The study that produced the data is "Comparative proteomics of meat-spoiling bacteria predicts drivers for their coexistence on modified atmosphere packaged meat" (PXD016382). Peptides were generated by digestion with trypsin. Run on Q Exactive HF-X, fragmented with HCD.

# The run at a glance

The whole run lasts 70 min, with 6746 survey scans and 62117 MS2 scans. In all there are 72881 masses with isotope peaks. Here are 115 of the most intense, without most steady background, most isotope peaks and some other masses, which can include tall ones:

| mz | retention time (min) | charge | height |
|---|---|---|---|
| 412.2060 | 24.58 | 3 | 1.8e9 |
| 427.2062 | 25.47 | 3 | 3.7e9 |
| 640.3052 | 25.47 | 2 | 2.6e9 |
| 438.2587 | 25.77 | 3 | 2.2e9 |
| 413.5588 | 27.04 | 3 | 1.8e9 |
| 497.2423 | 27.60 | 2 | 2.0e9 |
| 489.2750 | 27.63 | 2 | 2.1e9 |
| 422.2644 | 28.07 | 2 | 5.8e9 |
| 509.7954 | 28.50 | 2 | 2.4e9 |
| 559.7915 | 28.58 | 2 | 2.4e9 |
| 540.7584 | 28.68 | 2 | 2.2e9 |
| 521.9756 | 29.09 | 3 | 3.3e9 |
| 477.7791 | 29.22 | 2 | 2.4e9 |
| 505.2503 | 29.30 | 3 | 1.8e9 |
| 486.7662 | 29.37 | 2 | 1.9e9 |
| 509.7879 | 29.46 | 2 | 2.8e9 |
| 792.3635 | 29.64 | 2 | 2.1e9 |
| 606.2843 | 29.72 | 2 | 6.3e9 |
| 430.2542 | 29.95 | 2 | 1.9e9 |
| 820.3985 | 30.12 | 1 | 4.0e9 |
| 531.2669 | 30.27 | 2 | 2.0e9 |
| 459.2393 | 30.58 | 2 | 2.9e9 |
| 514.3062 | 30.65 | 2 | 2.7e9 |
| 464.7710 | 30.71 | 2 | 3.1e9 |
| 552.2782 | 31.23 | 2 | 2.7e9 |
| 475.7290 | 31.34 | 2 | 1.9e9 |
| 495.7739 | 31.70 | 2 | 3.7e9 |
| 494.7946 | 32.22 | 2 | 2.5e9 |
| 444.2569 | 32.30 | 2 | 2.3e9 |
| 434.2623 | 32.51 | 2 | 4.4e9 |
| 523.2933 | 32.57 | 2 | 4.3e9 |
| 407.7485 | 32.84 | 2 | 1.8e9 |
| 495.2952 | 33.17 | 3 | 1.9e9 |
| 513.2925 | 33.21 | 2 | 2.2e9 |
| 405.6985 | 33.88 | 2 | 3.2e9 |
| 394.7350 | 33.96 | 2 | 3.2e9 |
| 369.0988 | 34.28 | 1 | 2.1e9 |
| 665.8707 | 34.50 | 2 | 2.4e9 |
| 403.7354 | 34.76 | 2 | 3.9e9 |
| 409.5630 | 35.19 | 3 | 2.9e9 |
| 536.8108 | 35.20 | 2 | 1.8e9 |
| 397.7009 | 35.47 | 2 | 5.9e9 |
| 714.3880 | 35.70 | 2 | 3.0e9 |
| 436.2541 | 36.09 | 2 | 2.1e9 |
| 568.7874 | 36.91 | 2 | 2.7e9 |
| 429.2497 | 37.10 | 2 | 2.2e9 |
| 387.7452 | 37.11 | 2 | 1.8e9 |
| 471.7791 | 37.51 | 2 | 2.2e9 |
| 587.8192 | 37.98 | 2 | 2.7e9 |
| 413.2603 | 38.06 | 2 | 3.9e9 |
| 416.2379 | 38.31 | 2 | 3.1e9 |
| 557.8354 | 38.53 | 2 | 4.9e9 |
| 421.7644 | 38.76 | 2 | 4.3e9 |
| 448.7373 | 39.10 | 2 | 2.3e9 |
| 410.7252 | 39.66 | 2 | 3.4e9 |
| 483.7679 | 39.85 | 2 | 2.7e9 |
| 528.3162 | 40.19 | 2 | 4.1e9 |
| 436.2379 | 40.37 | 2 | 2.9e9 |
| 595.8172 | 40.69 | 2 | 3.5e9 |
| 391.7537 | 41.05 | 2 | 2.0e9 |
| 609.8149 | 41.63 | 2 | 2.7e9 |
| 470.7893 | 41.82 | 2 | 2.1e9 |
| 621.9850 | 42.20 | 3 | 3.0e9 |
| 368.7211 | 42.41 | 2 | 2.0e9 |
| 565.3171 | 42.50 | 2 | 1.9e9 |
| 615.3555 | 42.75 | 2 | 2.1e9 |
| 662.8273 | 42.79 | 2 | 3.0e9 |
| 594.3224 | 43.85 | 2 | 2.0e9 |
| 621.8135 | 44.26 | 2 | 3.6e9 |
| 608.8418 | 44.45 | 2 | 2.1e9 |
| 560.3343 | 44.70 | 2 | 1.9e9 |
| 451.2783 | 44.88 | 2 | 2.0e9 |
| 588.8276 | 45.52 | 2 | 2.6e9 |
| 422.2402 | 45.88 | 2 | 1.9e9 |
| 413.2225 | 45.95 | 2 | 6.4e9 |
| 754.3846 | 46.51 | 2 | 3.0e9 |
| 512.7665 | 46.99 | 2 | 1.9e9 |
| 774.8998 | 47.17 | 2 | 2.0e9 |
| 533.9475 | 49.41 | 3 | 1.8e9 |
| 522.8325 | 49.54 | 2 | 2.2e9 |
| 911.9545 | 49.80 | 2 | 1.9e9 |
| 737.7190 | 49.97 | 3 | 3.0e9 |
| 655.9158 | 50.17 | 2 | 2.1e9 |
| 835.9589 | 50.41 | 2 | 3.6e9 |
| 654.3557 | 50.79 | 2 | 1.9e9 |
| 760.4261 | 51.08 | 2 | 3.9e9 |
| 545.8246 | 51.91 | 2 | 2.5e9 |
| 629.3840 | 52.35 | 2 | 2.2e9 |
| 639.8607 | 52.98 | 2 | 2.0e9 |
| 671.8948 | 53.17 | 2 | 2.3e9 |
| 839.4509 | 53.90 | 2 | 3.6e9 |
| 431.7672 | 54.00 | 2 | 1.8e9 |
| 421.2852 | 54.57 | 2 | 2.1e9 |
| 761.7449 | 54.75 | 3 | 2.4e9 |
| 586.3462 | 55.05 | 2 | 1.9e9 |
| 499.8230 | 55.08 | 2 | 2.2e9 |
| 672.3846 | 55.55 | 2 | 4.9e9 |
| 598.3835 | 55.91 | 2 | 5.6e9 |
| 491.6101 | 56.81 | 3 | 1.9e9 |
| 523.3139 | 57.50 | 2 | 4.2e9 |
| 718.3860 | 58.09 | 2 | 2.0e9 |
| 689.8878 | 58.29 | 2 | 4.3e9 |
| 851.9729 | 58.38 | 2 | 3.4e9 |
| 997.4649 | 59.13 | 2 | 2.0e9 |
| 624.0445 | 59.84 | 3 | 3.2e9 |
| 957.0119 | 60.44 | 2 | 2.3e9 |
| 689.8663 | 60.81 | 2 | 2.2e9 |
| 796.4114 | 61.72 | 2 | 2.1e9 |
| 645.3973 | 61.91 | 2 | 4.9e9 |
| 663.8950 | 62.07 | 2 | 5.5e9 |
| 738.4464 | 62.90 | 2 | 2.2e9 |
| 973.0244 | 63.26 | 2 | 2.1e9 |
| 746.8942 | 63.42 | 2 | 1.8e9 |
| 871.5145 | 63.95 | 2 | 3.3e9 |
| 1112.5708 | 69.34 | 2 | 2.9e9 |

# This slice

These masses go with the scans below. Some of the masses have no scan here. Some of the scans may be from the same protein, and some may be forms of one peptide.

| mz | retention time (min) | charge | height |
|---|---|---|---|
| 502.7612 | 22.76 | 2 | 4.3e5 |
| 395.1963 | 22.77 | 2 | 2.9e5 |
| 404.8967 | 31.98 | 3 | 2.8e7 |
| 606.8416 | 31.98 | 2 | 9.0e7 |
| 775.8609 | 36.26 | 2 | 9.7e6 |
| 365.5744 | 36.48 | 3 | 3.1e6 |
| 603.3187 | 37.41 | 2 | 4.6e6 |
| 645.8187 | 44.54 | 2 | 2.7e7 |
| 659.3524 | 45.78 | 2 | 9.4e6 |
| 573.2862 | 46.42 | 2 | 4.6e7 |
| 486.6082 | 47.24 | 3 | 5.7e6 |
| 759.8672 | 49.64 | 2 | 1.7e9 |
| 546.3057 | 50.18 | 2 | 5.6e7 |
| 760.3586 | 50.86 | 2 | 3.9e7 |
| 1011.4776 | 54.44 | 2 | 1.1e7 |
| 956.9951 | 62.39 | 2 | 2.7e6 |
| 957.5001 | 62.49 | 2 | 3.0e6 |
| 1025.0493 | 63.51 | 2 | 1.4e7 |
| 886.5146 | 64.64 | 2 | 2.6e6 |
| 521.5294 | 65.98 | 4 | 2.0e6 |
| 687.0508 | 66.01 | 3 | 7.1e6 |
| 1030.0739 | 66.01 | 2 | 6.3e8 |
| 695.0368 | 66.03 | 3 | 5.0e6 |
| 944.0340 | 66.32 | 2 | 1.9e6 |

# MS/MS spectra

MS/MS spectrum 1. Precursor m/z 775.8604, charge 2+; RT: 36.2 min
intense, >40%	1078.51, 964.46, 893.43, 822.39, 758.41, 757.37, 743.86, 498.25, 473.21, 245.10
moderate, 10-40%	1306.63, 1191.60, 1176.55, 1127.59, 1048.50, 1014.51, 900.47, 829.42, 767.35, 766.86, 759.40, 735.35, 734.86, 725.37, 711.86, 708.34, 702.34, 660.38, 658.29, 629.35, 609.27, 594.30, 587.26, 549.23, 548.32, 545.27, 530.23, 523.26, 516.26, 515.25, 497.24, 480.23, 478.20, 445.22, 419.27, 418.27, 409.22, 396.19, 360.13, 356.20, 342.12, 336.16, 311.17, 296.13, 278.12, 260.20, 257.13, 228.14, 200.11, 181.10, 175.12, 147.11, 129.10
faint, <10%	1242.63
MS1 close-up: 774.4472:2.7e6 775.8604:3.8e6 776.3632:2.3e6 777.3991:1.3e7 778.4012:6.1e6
Possible sequences:
#1 M[+15.9949]PDLNAANVESAM[+15.9949]R (prob. 99%)
Protein: Large ribosomal subunit protein uL11 (rplK, A0A4V3J033)
Marked peaks:
175.12,y1
181.10,b2-CH4SO
245.10,b2
257.13,int(NAA)
296.13,b3-CH4SO
342.12,b3-H2O
356.20,int(AANV)
360.13,b3
445.22,a4
473.21,b4
480.23,y4
523.26,b5-CH4SO
545.27,y5-CH4SO
587.26,b5
594.30,b6-CH4SO
609.27,y5
658.29,b6
702.34,y13^2
708.34,y6
743.86,prec-CH4SO^2
766.86,prec-H2O^2
767.35,prec-NH3^2
822.39,y7
829.42,y8-CH4SO
893.43,y8
900.47,y9-CH4SO
964.46,y9
1014.51,y10-CH4SO
1078.51,y10
1127.59,y11-CH4SO
1191.60,y11
1306.63,y12

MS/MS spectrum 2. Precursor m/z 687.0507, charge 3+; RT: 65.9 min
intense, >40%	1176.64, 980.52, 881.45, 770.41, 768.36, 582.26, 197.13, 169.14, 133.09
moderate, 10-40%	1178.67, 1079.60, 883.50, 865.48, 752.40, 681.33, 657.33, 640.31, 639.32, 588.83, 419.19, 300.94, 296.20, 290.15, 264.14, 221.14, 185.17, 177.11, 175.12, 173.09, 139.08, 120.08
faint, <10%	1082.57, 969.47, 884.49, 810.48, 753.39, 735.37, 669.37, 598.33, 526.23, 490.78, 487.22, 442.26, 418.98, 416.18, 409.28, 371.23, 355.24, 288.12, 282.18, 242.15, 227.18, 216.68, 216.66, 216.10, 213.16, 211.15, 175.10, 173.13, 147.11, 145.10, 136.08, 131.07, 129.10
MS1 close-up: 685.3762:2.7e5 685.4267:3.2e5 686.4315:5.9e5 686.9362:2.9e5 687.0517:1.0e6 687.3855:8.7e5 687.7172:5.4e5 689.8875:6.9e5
Possible sequences:
#1 TADQAGLIIPVVISVYEDR (prob. 99%)
Protein: Large ribosomal subunit protein uL11 (rplK, A0A4V3J033)
Marked peaks:
136.08,Y immonium
145.10,a2
169.14,int(PV-CO)
173.09,b2
175.12,y1
185.17,int(VI-CO)
197.13,int(PV)
211.15,int(IP)
213.16,int(VI)
227.18,int(LI)
242.15,int(AGL)
288.12,b3
290.15,y2
296.20,int(PVV)
355.24,int(AGLI)
409.28,int(IPVV)
416.18,b4
419.19,y3
487.22,b5
526.23,b6-H2O
582.26,y4
588.83,y10^2
639.32,b7-H2O
640.31,b7-NH3
657.33,b7
681.33,y5
752.40,b8-H2O
753.39,b8-NH3
768.36,y6
770.41,b8
865.48,b9-H2O
881.45,y7
883.50,b9
980.52,y8
1079.60,y9
1176.64,y10

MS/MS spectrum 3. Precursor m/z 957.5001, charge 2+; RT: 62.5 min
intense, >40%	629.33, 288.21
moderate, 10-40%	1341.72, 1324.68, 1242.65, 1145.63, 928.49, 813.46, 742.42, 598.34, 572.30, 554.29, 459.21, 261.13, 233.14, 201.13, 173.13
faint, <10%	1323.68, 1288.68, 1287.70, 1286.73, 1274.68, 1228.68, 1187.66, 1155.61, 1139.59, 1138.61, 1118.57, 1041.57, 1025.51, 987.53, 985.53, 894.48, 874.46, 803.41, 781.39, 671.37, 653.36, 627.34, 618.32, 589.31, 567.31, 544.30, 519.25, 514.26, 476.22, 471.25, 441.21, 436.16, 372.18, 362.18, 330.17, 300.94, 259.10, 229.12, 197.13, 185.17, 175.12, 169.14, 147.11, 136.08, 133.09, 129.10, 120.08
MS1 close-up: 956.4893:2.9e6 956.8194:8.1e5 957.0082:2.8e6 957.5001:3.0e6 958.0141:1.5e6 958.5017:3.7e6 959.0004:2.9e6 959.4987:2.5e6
Possible sequences:
#1 M[+15.9949]ITNLGQIMLYVEDQK with an M+2 precursor (prob. 65%)
#2 M[+15.9949]ITNIGQIMLYVEDQK with an M+2 precursor (prob. 20%)
Protein: VOC family protein (CKN69_04800, A0A5F0MG81)
Marked peaks, assuming the first:
129.10,y1-H2O
136.08,Y immonium
147.11,y1
197.13,b2-CH4SO
233.14,a2
261.13,b2
362.18,b3
476.22,b4
519.25,y4
589.31,b5
618.32,y5
781.39,y6
874.46,y15-NH3^2
894.48,y7
1025.51,y8
1138.61,y9
1323.68,y11
1324.68,y11 M+1

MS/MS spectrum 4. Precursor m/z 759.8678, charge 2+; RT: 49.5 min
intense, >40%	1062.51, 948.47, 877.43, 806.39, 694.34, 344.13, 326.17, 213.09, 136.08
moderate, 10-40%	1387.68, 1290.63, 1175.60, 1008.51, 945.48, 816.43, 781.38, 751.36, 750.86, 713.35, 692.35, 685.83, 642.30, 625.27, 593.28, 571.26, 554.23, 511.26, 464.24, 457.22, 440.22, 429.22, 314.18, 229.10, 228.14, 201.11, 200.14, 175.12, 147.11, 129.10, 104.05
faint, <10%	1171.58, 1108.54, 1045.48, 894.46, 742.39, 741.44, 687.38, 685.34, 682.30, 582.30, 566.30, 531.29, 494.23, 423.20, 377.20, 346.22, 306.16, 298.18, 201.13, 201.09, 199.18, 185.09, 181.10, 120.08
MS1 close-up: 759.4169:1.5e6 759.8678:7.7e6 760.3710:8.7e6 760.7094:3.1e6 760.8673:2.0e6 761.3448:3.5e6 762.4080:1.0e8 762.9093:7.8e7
Possible sequences:
#1 MPDLNAANVESAMR (prob. 99%)
Protein: Large ribosomal subunit protein uL11 (rplK, A0A4V3J033)
Marked peaks:
104.05,M immonium
175.12,y1
185.09,int(PD-CO)
201.11,a2
213.09,int(PD)
229.10,b2
306.16,y2
326.17,int(PDL)
344.13,b3
377.20,y3
429.22,a4
440.22,int(PDLN)
457.22,b4
464.24,y4
511.26,int(PDLNA)
554.23,b5-NH3
571.26,b5
582.30,int(PDLNAA)
593.28,y5
625.27,b6-NH3
642.30,b6
685.34,y13-H2O^2
685.83,y13-NH3^2
692.35,y6
694.34,y13^2
713.35,b7
750.86,prec-H2O^2
751.36,prec-NH3^2
806.39,y7
877.43,y8
948.47,y9
1045.48,y10-NH3
1062.51,y10
1175.60,y11
1290.63,y12
1387.68,y13
Probably mixed in: NLMDHAVINYYEENNLAQK (3+, m/z 760.37): y1 147.11, b2 228.14, b6 682.30, y6 687.38, b7 781.38, y7 816.43, b8 894.46, y8 945.48, b9 1008.51, y9 1108.54, b10 1171.58

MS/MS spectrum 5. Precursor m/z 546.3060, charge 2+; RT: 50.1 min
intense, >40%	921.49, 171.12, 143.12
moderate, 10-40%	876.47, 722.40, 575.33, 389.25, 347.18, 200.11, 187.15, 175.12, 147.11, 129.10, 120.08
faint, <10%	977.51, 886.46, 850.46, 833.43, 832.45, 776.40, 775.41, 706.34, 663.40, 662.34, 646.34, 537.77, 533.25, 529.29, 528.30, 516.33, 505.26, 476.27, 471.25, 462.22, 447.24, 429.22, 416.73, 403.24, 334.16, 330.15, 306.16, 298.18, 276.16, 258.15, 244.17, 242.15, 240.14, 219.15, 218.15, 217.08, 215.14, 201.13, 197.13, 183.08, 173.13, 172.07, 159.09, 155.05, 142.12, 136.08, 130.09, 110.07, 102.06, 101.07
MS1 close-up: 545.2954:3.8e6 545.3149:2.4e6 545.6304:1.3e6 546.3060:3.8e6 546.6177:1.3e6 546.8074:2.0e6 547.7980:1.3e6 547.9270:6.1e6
Possible sequences:
#1 AVAQFWIEK (prob. 99%)
Protein: VOC family protein (CKN69_04800, A0A5F0MG81)
Marked peaks:
101.07,Q immonium
102.06,E immonium
120.08,F immonium
129.10,y1-H2O
130.09,y1-NH3
143.12,a2
147.11,y1
159.09,W immonium
171.12,b2
200.11,int(AQ)
242.15,b3
258.15,y2-H2O
276.16,y2
306.16,int(FW-CO)
334.16,int(FW)
347.18,int(AQF)
389.25,y3
416.73,y6-H2O^2
429.22,int(WIE)
447.24,int(FWI)
462.22,int(QFW)
533.25,int(AQFW)
575.33,y4
722.40,y5
832.45,y6-H2O
833.43,y6-NH3
850.46,y6
921.49,y7

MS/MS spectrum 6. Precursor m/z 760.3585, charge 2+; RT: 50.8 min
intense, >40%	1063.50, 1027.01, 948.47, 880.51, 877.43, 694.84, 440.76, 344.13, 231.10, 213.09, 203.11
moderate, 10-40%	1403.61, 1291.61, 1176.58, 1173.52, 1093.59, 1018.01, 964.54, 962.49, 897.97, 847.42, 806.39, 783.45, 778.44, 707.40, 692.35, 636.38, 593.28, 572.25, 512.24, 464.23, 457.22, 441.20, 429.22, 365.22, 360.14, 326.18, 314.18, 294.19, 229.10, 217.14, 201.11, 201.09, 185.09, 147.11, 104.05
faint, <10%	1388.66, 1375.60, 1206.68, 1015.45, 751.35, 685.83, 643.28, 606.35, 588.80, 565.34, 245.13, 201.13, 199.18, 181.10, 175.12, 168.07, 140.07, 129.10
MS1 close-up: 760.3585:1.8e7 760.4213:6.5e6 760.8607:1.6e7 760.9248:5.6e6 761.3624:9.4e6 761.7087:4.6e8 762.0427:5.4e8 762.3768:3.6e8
Relative to scan 4, this peptide measures about 0.98 Da heavier. The peaks in common include scan 4's b4, y1, y4, y5, y6, y7, y8 and y9. Moved by the same mass: that scan's b5 to 572.25, b6 to 643.28, y10 to 1063.50, y11 to 1176.58, y12 to 1291.61.
Possible sequences:
#1 MPDLN[+0.9840]AANVESAMR (prob. 99%)
Protein: Large ribosomal subunit protein uL11 (rplK, A0A4V3J033)
Marked peaks:
104.05,M immonium
175.12,y1
201.11,a2
229.10,b2
326.18,int(PDL)
344.13,b3
429.22,a4
441.20,int(PDLN[+0.9840])
457.22,b4
464.23,y4
512.24,int(PDLN[+0.9840]A)
572.25,b5
588.80,y11^2
593.28,y5
643.28,b6
685.83,y13-H2O^2
692.35,y6
694.84,y13^2
751.35,prec-H2O^2
806.39,y7
877.43,y8
948.47,y9
1063.50,y10
1176.58,y11
1291.61,y12
1388.66,y13

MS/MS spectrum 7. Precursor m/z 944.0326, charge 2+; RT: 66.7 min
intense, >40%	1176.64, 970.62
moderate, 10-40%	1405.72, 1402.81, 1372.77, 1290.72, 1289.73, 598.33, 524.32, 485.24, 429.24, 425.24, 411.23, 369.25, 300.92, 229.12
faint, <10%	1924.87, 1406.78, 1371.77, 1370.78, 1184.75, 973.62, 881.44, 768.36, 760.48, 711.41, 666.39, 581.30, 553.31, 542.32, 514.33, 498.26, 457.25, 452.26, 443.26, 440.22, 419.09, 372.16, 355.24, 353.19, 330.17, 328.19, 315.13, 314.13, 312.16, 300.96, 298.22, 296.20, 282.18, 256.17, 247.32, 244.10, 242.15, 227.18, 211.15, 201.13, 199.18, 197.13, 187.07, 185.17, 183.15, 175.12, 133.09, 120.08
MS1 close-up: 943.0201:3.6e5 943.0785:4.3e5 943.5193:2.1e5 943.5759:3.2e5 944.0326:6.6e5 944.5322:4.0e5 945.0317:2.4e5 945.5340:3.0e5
Relative to scan 2, this peptide measures about 172.08 Da lighter. Shared peaks include scan 2's y1, y6, y7 and y10. Moved by the same mass: scan 2's b5 to 315.13 (b3 here), b7 to 485.24 (b5 here), b8 to 598.33 (b6 here), b9 to 711.41 (b7 here).
Possible sequences:
#1 DQAGLIIPVVISVYEDR (prob. 99%)
Protein: Large ribosomal subunit protein uL11 (rplK, A0A4V3J033)
Marked peaks:
175.12,y1
242.15,int(AGL)
244.10,b2
296.20,int(PVV)
315.13,b3
355.24,int(AGLI)
372.16,b4
457.25,a5
485.24,b5
581.30,b6-NH3
598.33,b6
711.41,b7
768.36,y6
881.44,y7
1176.64,y10
1289.73,y11
1402.81,y12

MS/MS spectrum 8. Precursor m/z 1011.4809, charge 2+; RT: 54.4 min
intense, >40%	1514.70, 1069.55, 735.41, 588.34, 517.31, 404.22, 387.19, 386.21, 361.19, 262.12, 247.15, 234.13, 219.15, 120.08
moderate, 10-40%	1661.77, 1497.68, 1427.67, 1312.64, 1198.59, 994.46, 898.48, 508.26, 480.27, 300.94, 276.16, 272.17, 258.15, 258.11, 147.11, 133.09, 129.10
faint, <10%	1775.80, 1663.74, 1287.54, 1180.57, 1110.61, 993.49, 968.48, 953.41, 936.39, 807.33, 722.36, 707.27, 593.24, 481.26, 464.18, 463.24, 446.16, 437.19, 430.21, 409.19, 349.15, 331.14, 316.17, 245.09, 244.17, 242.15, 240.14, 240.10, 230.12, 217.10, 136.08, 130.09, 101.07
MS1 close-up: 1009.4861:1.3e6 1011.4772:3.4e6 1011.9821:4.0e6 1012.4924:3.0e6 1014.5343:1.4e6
Possible sequences:
#1 VFNFSDNEGNYFAIQEK (prob. 99%)
Protein: VOC family protein (CKN69_04800, A0A5F0MG81)
Marked peaks:
101.07,Q immonium
120.08,F immonium
129.10,y1-H2O
130.09,y1-NH3
136.08,Y immonium
147.11,y1
219.15,a2
230.12,int(QE-CO)
234.13,int(FN-CO)
240.10,int(QE-H2O)
242.15,int(IQ)
247.15,b2
258.11,int(QE)
258.15,y2-H2O
262.12,int(FN)
276.16,y2
331.14,int(NFS-H2O)
349.15,int(NFS)
361.19,b3
386.21,y3-H2O
387.19,y3-NH3
404.22,y3
409.19,int(FNF)
464.18,int(NFSD)
480.27,a4
508.26,b4
517.31,y4
588.34,y5
735.41,y6
898.48,y7
936.39,b8-NH3
953.41,b8
1069.55,y9
1180.57,y10-H2O
1198.59,y10
1287.54,b11
1312.64,y11
1427.67,y12
1497.68,y13-NH3
1514.70,y13
1661.77,y14
1775.80,y15

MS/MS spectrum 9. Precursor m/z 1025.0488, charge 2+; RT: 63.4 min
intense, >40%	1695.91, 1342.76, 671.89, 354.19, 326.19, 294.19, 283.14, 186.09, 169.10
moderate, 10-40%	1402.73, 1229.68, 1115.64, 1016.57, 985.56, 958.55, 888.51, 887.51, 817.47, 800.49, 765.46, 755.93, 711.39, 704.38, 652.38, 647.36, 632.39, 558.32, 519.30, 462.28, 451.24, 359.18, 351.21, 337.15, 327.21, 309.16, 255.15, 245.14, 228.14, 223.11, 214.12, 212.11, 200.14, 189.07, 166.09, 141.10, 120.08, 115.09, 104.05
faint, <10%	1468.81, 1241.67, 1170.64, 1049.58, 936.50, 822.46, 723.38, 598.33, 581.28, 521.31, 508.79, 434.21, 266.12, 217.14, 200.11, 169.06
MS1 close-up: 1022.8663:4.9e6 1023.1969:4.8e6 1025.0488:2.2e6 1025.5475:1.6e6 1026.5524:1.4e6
Possible sequences:
#1 ANPAPPVGPALGQAQVNIMGF (prob. 99%)
Protein: Large ribosomal subunit protein uL11 (rplK, A0A4V3J033)
Marked peaks:
104.05,M immonium
120.08,F immonium
166.09,y1
169.06,b2-NH3
186.09,b2
223.11,y2
255.15,a3
266.12,b3-NH3
283.14,b3
294.19,int(PPV)
326.19,a4
327.21,int(VNI)
337.15,b4-NH3
351.21,int(PPVG)
354.19,b4
359.18,int(NIM)
434.21,b5-NH3
451.24,b5
462.28,int(PAPPV)
519.30,int(PAPPVG)
581.28,y5
647.36,b7
704.38,b8
985.56,b11
1170.64,b13
1241.67,b14
1402.73,y14
1468.81,b16

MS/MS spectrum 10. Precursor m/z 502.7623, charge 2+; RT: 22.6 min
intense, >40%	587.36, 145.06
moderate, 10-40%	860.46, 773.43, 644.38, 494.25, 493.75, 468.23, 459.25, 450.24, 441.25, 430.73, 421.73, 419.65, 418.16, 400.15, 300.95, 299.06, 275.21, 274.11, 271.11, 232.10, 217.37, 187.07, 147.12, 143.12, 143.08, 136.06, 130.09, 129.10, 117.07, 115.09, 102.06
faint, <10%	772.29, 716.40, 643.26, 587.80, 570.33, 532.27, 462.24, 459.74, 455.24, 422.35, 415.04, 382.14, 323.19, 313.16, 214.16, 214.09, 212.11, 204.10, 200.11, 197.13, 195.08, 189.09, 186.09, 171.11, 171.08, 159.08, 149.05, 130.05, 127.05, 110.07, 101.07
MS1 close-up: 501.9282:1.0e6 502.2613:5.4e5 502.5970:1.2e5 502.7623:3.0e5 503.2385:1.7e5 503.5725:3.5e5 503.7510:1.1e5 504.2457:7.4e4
Possible sequences:
#1 SGSGEPNTKK (prob. 99%)
Protein: Large ribosomal subunit protein uL11 (rplK, A0A4V3J033)
Marked peaks:
102.06,E immonium
117.07,a2
127.05,b2-H2O
129.10,y1-H2O
130.09,y1-NH3
145.06,b2
147.12,y1
159.08,int(GE-CO)
187.07,int(GE)
204.10,a3
212.11,int(PN)
214.09,b3-H2O
232.10,b3
271.11,b4-H2O
274.11,int(SGE)
275.21,y2
313.16,int(PNT)
400.15,b5-H2O
418.16,b5
421.73,y8-H2O^2
430.73,y8^2
441.25,int(PNTK)
450.24,y9-H2O^2
459.25,y9^2
493.75,prec-H2O^2
494.25,prec-NH3^2
570.33,y5-NH3
587.36,y5
716.40,y6
773.43,y7
860.46,y8

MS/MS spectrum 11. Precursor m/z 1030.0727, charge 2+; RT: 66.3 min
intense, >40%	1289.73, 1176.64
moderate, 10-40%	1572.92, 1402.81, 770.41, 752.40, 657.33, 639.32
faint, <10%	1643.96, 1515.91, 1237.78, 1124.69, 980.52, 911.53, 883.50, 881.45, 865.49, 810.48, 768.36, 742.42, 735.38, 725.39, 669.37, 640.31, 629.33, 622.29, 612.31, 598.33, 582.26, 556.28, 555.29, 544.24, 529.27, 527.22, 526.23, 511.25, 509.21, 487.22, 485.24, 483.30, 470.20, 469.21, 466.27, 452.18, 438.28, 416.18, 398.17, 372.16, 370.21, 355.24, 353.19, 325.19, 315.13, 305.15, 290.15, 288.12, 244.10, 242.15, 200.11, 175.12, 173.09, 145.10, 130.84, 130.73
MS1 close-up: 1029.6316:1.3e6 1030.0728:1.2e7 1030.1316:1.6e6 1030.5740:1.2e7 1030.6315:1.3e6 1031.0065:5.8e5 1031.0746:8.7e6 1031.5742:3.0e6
The same neutral mass as scan 2, in a different charge state and at about the same time. The peaks in common include scan 2's b9, y1, y2, y4, y6, y7, y8 and y10.
Possible sequences:
#1 TADQAGLIIPVVISVYEDR (prob. 99%)
Protein: Large ribosomal subunit protein uL11 (rplK, A0A4V3J033)
Marked peaks:
145.10,a2
173.09,b2
175.12,y1
200.11,int(QA)
242.15,int(AGL)
244.10,int(DQ)
288.12,b3
290.15,y2
315.13,int(ADQ)
355.24,int(AGLI)
370.21,int(QAGL)
372.16,int(DQAG)
398.17,b4-H2O
416.18,b4
469.21,b5-H2O
470.20,b5-NH3
487.22,b5
526.23,b6-H2O
544.24,b6
582.26,y4
629.33,a7
639.32,b7-H2O
657.33,b7
742.42,a8
752.40,b8-H2O
768.36,y6
770.41,b8
865.49,b9-H2O
881.45,y7
883.50,b9
980.52,y8
1176.64,y10
1289.73,y11
1402.81,y12
1515.91,y13
1572.92,y14
1643.96,y15

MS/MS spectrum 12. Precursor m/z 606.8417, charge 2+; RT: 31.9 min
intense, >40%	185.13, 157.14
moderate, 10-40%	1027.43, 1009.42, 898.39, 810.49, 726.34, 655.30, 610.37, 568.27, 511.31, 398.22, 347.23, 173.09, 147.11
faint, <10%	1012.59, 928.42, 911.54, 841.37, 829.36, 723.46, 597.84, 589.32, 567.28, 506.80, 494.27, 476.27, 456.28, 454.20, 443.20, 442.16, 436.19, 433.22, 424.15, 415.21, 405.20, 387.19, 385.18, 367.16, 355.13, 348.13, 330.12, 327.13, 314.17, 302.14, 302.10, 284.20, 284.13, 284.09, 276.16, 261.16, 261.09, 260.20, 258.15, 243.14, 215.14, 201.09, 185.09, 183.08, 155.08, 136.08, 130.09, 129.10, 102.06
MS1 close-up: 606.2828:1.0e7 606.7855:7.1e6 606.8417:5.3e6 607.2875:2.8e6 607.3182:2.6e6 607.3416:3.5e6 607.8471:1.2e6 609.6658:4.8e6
Possible sequences:
#1 EATTSIVLHNK (prob. 90%)
#2 EATTSLVLHNK (prob. 10%)
Protein: VOC family protein (CKN69_04800, A0A5F0MG81)
Marked peaks, assuming the first:
102.06,a1
129.10,y1-H2O
130.09,y1-NH3
147.11,y1
173.09,a2
183.08,b2-H2O
201.09,b2
261.16,y2
284.13,b3-H2O
302.14,b3
385.18,b4-H2O
398.22,y3
456.28,y8^2
506.80,y9^2
511.31,y4
597.84,prec-H2O^2
610.37,y5
723.46,y6
810.49,y7
911.54,y8
1012.59,y9
Probably mixed in: ALEGDASYEEK (2+, m/z 606.28): b2 185.13, y2 276.16, b3 314.17, y3 405.20, y4 568.27, y5 655.30, y6 726.34, y7 841.37, y8 898.39, y9 1027.43

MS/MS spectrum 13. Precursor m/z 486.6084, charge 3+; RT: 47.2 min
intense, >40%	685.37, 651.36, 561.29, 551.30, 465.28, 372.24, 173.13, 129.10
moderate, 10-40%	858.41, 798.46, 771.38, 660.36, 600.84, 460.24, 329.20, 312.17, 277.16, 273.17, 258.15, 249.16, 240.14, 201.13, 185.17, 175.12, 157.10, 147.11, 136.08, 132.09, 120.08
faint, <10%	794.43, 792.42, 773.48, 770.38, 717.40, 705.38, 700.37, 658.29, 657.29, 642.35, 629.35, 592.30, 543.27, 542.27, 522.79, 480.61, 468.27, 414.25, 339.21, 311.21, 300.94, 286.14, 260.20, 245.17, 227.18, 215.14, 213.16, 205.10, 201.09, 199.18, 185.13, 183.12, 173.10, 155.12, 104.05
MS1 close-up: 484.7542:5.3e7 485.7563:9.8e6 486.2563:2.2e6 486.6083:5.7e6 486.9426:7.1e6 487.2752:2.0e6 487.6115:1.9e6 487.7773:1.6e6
Possible sequences:
#1 GVTVGDLVTMPGRR (prob. 99%)
Protein: VOC family protein (CKN69_04800, A0A5F0MG81)
Marked peaks:
104.05,M immonium
129.10,a2
157.10,b2
173.13,int(VT-CO)
175.12,y1
183.12,int(VT-H2O)
185.17,int(LV-CO)
201.13,int(VT)
213.16,int(LV)
240.14,b3-H2O
258.15,b3
286.14,int(GDL)
339.21,b4-H2O
465.28,y8^2
480.61,prec-H2O^3
522.79,y9^2
551.30,y10^2
600.84,y11^2
642.35,b7
651.36,y12^2
700.37,y6-NH3
717.40,y6
798.46,y7-H2O

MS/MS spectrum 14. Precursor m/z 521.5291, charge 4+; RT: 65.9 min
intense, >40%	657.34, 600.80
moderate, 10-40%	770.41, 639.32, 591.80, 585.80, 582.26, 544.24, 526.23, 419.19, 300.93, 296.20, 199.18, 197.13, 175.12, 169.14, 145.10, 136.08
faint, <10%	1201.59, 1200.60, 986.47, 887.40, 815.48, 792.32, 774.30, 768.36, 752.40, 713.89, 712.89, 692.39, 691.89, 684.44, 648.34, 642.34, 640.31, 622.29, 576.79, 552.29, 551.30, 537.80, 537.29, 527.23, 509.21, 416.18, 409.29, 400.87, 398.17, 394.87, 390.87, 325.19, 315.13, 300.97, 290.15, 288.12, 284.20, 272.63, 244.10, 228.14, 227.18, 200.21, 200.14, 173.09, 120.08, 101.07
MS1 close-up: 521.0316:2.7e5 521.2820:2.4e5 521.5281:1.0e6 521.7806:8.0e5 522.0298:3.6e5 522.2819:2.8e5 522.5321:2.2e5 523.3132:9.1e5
Possible sequences: no peptide assigned

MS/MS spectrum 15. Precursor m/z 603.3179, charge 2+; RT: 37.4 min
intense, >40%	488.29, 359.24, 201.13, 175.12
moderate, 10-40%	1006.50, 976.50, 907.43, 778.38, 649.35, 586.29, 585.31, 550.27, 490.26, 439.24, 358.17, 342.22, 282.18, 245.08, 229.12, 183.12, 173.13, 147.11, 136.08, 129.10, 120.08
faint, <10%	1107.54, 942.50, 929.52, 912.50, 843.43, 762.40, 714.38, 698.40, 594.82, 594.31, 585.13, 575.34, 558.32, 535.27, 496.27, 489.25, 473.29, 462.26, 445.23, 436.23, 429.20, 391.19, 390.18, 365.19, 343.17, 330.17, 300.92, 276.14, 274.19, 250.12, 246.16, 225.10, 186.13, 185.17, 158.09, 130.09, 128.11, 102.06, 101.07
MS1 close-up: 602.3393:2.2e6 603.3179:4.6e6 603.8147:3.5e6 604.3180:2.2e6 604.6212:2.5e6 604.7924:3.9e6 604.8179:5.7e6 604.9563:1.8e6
Possible sequences:
#1 TIDQPYELAR (prob. 45%)
Protein: Ribose-5-phosphate isomerase A (rpiA, A0AB35FZF1, Leuconostoc gelidum), if the peptide is right
Marked peaks:
101.07,Q immonium
102.06,E immonium
136.08,Y immonium
158.09,y1-NH3
175.12,y1
246.16,y2
330.17,b3
342.22,y3-NH3
359.24,y3
488.29,y4
Probably mixed in: VTVEEVNAAM[+15.9949]K (2+, m/z 603.81): y1 147.11, b2 201.13, y3 365.19, y4 436.23, y5 550.27, y6 649.35, y7 778.38, y8 907.43, y9 1006.50

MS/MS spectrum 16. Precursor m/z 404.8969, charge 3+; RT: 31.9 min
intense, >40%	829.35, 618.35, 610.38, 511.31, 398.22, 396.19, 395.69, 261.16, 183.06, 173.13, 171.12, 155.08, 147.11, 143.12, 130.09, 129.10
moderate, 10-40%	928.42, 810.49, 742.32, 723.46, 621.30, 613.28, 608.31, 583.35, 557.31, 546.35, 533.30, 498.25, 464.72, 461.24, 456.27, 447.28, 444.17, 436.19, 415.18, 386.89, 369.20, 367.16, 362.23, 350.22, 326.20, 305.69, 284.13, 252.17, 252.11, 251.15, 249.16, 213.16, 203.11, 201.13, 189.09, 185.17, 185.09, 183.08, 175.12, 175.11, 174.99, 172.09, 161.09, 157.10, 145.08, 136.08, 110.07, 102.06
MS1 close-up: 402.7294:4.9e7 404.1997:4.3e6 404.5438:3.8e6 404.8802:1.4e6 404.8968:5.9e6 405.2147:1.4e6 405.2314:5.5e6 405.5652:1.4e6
The same neutral mass as scan 12, at another charge and at about the same time. Recurring here: scan 12's y1, y2, y3, y4, y5, y6, y7 and y8^2.
Possible sequences:
#1 EATTSIVLHNK (prob. 90%)
#2 EATTSLVLHNK (prob. 10%)
Protein: VOC family protein (CKN69_04800, A0A5F0MG81)
Marked peaks, assuming the first:
102.06,a1
110.07,H immonium
129.10,y1-H2O
130.09,y1-NH3
147.11,y1
183.08,b2-H2O
261.16,y2
284.13,b3-H2O
305.69,y5^2
350.22,int(VLH)
362.23,y6^2
398.22,y3
456.27,y8^2
511.31,y4
610.38,y5
723.46,y6
810.49,y7

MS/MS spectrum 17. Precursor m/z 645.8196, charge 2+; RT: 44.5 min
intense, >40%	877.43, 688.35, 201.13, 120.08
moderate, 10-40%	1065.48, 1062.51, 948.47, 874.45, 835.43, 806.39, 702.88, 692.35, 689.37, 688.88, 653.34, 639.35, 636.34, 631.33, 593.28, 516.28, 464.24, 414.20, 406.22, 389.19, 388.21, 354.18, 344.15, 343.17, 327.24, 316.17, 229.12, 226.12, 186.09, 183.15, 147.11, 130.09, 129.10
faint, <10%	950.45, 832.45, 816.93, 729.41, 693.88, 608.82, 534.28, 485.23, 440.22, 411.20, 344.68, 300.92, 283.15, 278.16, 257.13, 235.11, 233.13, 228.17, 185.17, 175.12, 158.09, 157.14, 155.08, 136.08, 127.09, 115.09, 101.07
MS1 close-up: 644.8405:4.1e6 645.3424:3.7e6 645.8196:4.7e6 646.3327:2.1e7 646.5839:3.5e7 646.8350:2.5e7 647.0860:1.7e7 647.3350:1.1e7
Compared with scan 4, this peptide measures about 228.10 Da lighter. Recurring here: scan 4's y1, y4, y5, y6, y7, y8, y9 and y10. Shifted by that mass: that scan's b4 to 229.12 (b2 here), b5 to 343.17 (b3 here), b6 to 414.20 (b4 here).
Possible sequences:
#1 DLNAANVESAMR (prob. 99%)
Protein: Large ribosomal subunit protein uL11 (rplK, A0A4V3J033)
Marked peaks:
158.09,y1-NH3
175.12,y1
201.13,a2
229.12,b2
257.13,int(NAA)
343.17,b3
414.20,b4
464.24,y4
593.28,y5
692.35,y6
806.39,y7
877.43,y8
948.47,y9
1062.51,y10

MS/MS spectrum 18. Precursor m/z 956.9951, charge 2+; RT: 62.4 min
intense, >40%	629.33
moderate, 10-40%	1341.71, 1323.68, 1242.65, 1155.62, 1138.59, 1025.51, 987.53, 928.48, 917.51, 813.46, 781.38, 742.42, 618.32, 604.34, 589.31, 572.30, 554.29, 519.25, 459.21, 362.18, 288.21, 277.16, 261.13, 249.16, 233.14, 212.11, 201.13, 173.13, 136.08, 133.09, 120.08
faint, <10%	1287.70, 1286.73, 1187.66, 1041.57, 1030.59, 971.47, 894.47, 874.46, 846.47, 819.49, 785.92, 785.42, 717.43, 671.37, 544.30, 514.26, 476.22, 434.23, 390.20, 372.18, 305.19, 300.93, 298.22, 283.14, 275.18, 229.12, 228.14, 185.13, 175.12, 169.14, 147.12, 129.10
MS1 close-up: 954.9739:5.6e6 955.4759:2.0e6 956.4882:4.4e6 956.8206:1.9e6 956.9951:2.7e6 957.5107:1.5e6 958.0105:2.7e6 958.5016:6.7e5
Possible sequences:
#1 M[+15.9949]ITNLGQIMLYVEDQK with an M+1 precursor (prob. 75%)
#2 M[+15.9949]ITNIGQIMLYVEDQK with an M+1 precursor (prob. 25%)
Protein: VOC family protein (CKN69_04800, A0A5F0MG81)
Marked peaks, assuming the first:
129.10,y1-H2O
136.08,Y immonium
147.12,y1
233.14,a2
261.13,b2
275.18,y2
362.18,b3
390.20,y3
476.22,b4
519.25,y4
589.31,b5
618.32,y5
781.38,y6
874.46,y15-NH3^2
894.47,y7
1025.51,y8
1138.59,y9
1323.68,y11

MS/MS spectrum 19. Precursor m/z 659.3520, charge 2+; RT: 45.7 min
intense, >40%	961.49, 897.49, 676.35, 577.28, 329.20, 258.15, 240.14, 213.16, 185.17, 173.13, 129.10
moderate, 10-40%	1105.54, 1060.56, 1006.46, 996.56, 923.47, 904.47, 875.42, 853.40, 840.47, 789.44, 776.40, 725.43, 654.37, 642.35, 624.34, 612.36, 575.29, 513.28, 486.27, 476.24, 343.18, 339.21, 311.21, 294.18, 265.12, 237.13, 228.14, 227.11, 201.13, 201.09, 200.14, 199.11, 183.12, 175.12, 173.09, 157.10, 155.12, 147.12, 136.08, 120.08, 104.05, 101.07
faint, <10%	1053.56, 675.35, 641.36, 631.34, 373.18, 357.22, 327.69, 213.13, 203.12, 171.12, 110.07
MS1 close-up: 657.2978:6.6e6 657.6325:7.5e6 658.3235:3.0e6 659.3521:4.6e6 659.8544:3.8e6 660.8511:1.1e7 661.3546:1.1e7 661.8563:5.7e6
Against scan 13, this peptide measures about 140.11 Da lighter. Recurring here: that scan's b2, b3 and y1. Shifted by that mass: scan 13's y6 to 577.28 (y5 here).
Possible sequences:
#1 GVTVGDLVTM[+15.9949]PGR (prob. 99%)
Protein: VOC family protein (CKN69_04800, A0A5F0MG81)
Marked peaks:
104.05,M immonium
129.10,a2
157.10,b2
173.13,int(VT-CO)
175.12,y1
183.12,int(VT-H2O)
185.17,int(LV-CO)
201.13,int(VT)
213.16,int(LV)
240.14,b3-H2O
258.15,b3
329.20,y3
339.21,b4-H2O
357.22,b4
373.18,int(TVGD)
476.24,y4
513.28,y5-CH4SO
577.28,y5
612.36,y6-CH4SO
624.34,b7-H2O
676.35,y6
789.44,y7
840.47,y8-CH4SO
897.49,y9-CH4SO
904.47,y8
961.49,y9
996.56,y10-CH4SO
1060.56,y10

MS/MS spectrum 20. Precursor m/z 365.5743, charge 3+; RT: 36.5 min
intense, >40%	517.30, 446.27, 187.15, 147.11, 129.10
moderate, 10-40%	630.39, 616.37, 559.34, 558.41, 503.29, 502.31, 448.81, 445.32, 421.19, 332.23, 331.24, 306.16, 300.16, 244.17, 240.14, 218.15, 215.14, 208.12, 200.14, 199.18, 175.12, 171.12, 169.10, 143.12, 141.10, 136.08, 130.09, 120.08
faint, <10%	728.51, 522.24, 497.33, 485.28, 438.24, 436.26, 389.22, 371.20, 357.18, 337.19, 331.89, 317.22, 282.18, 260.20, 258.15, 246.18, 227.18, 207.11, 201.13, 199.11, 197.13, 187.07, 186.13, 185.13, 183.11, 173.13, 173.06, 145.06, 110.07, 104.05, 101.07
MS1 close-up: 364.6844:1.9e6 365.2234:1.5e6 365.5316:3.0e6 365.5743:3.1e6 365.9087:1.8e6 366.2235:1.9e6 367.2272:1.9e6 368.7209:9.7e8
Possible sequences:
#1 TPPAAVLLK[+57.0215]K (prob. 90%)
Protein: Large ribosomal subunit protein uL11 (rplK, A0A4V3J033)
Marked peaks:
129.10,y1-H2O
130.09,y1-NH3
147.11,y1
171.12,a2
199.11,b2
331.89,y9^3
332.23,y2
438.24,b5
445.32,y3
448.81,y8^2
497.33,y9^2
558.41,y4
728.51,y6

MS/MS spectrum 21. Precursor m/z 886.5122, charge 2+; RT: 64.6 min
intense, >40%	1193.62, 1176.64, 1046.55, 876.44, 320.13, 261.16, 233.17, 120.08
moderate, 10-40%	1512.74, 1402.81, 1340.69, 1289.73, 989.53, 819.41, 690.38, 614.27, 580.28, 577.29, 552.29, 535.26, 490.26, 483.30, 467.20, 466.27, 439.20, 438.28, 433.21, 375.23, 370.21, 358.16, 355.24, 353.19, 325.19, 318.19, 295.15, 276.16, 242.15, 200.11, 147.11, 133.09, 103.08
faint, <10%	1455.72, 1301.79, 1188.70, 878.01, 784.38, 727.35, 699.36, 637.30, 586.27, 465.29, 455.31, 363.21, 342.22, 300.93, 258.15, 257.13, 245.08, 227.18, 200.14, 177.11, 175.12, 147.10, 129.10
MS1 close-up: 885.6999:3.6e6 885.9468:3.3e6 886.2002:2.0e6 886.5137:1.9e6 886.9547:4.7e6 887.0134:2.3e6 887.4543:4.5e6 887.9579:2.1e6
Compared with scan 7, the neutral mass is about 115.04 Da lighter. Shared peaks include that scan's y1, y10, y11 and y12.
Possible sequences:
#1 QAGLIIPVVISVYEDR (prob. 85%)
Protein: Large ribosomal subunit protein uL11 (rplK, A0A4V3J033)
Marked peaks:
175.12,y1
200.11,b2
257.13,b3
342.22,a4
353.19,b4-NH3
370.21,b4
455.31,a5
465.29,b5-H2O
466.27,b5-NH3
483.30,b5
878.01,prec-NH3^2
1176.64,y10
1289.73,y11
1402.81,y12

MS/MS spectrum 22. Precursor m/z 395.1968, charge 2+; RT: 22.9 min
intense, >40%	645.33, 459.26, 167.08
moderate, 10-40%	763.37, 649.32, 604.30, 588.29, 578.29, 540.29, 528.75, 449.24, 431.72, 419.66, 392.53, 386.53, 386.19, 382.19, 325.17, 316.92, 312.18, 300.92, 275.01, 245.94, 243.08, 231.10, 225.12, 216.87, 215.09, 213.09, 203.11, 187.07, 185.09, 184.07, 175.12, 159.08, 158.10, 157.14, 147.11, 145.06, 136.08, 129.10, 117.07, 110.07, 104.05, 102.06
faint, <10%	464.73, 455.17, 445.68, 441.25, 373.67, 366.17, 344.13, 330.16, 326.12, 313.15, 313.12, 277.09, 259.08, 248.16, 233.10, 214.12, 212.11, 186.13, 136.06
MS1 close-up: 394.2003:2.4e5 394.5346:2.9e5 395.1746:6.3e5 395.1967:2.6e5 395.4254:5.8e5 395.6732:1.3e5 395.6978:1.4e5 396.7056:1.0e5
Possible sequences:
#1 GSGEPNTK (prob. 85%)
Protein: Large ribosomal subunit protein uL11 (rplK, A0A4V3J033)
Marked peaks:
102.06,E immonium
117.07,a2
129.10,y1-H2O
145.06,b2
147.11,y1
184.07,b3-H2O
248.16,y2
313.12,b4-H2O
313.15,int(PNT)
386.19,prec-H2O^2
441.25,y4-H2O
459.26,y4
645.33,y6

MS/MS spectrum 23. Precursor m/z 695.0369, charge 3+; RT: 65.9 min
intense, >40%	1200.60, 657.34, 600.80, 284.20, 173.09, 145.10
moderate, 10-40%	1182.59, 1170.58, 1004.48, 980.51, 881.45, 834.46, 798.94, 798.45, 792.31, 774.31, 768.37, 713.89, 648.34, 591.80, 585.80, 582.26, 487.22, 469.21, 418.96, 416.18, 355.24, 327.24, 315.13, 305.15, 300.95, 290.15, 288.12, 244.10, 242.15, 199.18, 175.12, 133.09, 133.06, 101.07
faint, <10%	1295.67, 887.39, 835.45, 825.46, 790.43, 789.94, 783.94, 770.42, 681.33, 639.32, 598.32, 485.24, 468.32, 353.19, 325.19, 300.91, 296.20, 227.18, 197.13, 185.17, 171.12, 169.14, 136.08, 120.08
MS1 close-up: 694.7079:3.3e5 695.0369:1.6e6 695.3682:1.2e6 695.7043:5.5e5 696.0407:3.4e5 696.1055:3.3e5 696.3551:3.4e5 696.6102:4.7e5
Possible sequences: no reliable match

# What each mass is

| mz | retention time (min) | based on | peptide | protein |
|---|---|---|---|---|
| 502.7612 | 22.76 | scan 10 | SGSGEPNTKK | rplK |
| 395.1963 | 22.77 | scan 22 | GSGEPNTK | rplK |
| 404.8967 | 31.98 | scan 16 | EATTSIVLHNK | VOC family protein (A0A5F0MG81) |
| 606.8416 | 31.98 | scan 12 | EATTSIVLHNK | VOC family protein (A0A5F0MG81) |
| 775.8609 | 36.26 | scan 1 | M[+15.9949]PDLNAANVESAM[+15.9949]R | rplK |
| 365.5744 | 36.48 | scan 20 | TPPAAVLLK[+57.0215]K | rplK |
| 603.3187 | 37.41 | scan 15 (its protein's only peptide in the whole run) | TIDQPYELAR (only a guess) | rpiA, if the peptide is right (rests on one peptide) |
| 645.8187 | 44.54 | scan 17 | DLNAANVESAMR | rplK |
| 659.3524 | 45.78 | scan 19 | GVTVGDLVTM[+15.9949]PGR | VOC family protein (A0A5F0MG81) |
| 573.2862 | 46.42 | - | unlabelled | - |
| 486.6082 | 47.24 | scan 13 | GVTVGDLVTMPGRR | VOC family protein (A0A5F0MG81) |
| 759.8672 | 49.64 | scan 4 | MPDLNAANVESAMR | rplK |
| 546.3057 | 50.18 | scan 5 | AVAQFWIEK | VOC family protein (A0A5F0MG81) |
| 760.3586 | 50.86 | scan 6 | MPDLN[+0.9840]AANVESAMR | rplK |
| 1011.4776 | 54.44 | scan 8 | VFNFSDNEGNYFAIQEK | VOC family protein (A0A5F0MG81) |
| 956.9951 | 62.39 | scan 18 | M[+15.9949]ITNLGQIMLYVEDQK with an M+1 precursor (I or L uncertain) | VOC family protein (A0A5F0MG81) |
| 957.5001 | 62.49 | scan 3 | M[+15.9949]ITNLGQIMLYVEDQK with an M+2 precursor (I or L uncertain) | VOC family protein (A0A5F0MG81) |
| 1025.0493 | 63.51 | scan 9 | ANPAPPVGPALGQAQVNIMGF | rplK |
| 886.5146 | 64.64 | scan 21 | QAGLIIPVVISVYEDR | rplK |
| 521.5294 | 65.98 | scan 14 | unlabelled | - |
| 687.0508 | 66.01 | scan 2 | TADQAGLIIPVVISVYEDR | rplK |
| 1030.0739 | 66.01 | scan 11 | TADQAGLIIPVVISVYEDR | rplK |
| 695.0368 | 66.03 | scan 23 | unlabelled | - |
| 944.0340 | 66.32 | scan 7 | DQAGLIIPVVISVYEDR | rplK |

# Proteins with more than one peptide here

- Scans 1, 2, 4, 6, 7, 9, 10, 11, 17, 20, 21 and 22: 9 peptides of Large ribosomal subunit protein uL11 (rplK, A0A4V3J033). These scans cover residues 34-54, 62-80, 88-97, 103-112 and 129-142 of its 157 residues.
- Scans 3, 5, 8, 12, 13, 16, 18 and 19: 6 peptides of VOC family protein (CKN69_04800, A0A5F0MG81). These scans cover residues 1-25, 50-60 and 95-125 of its 125 residues.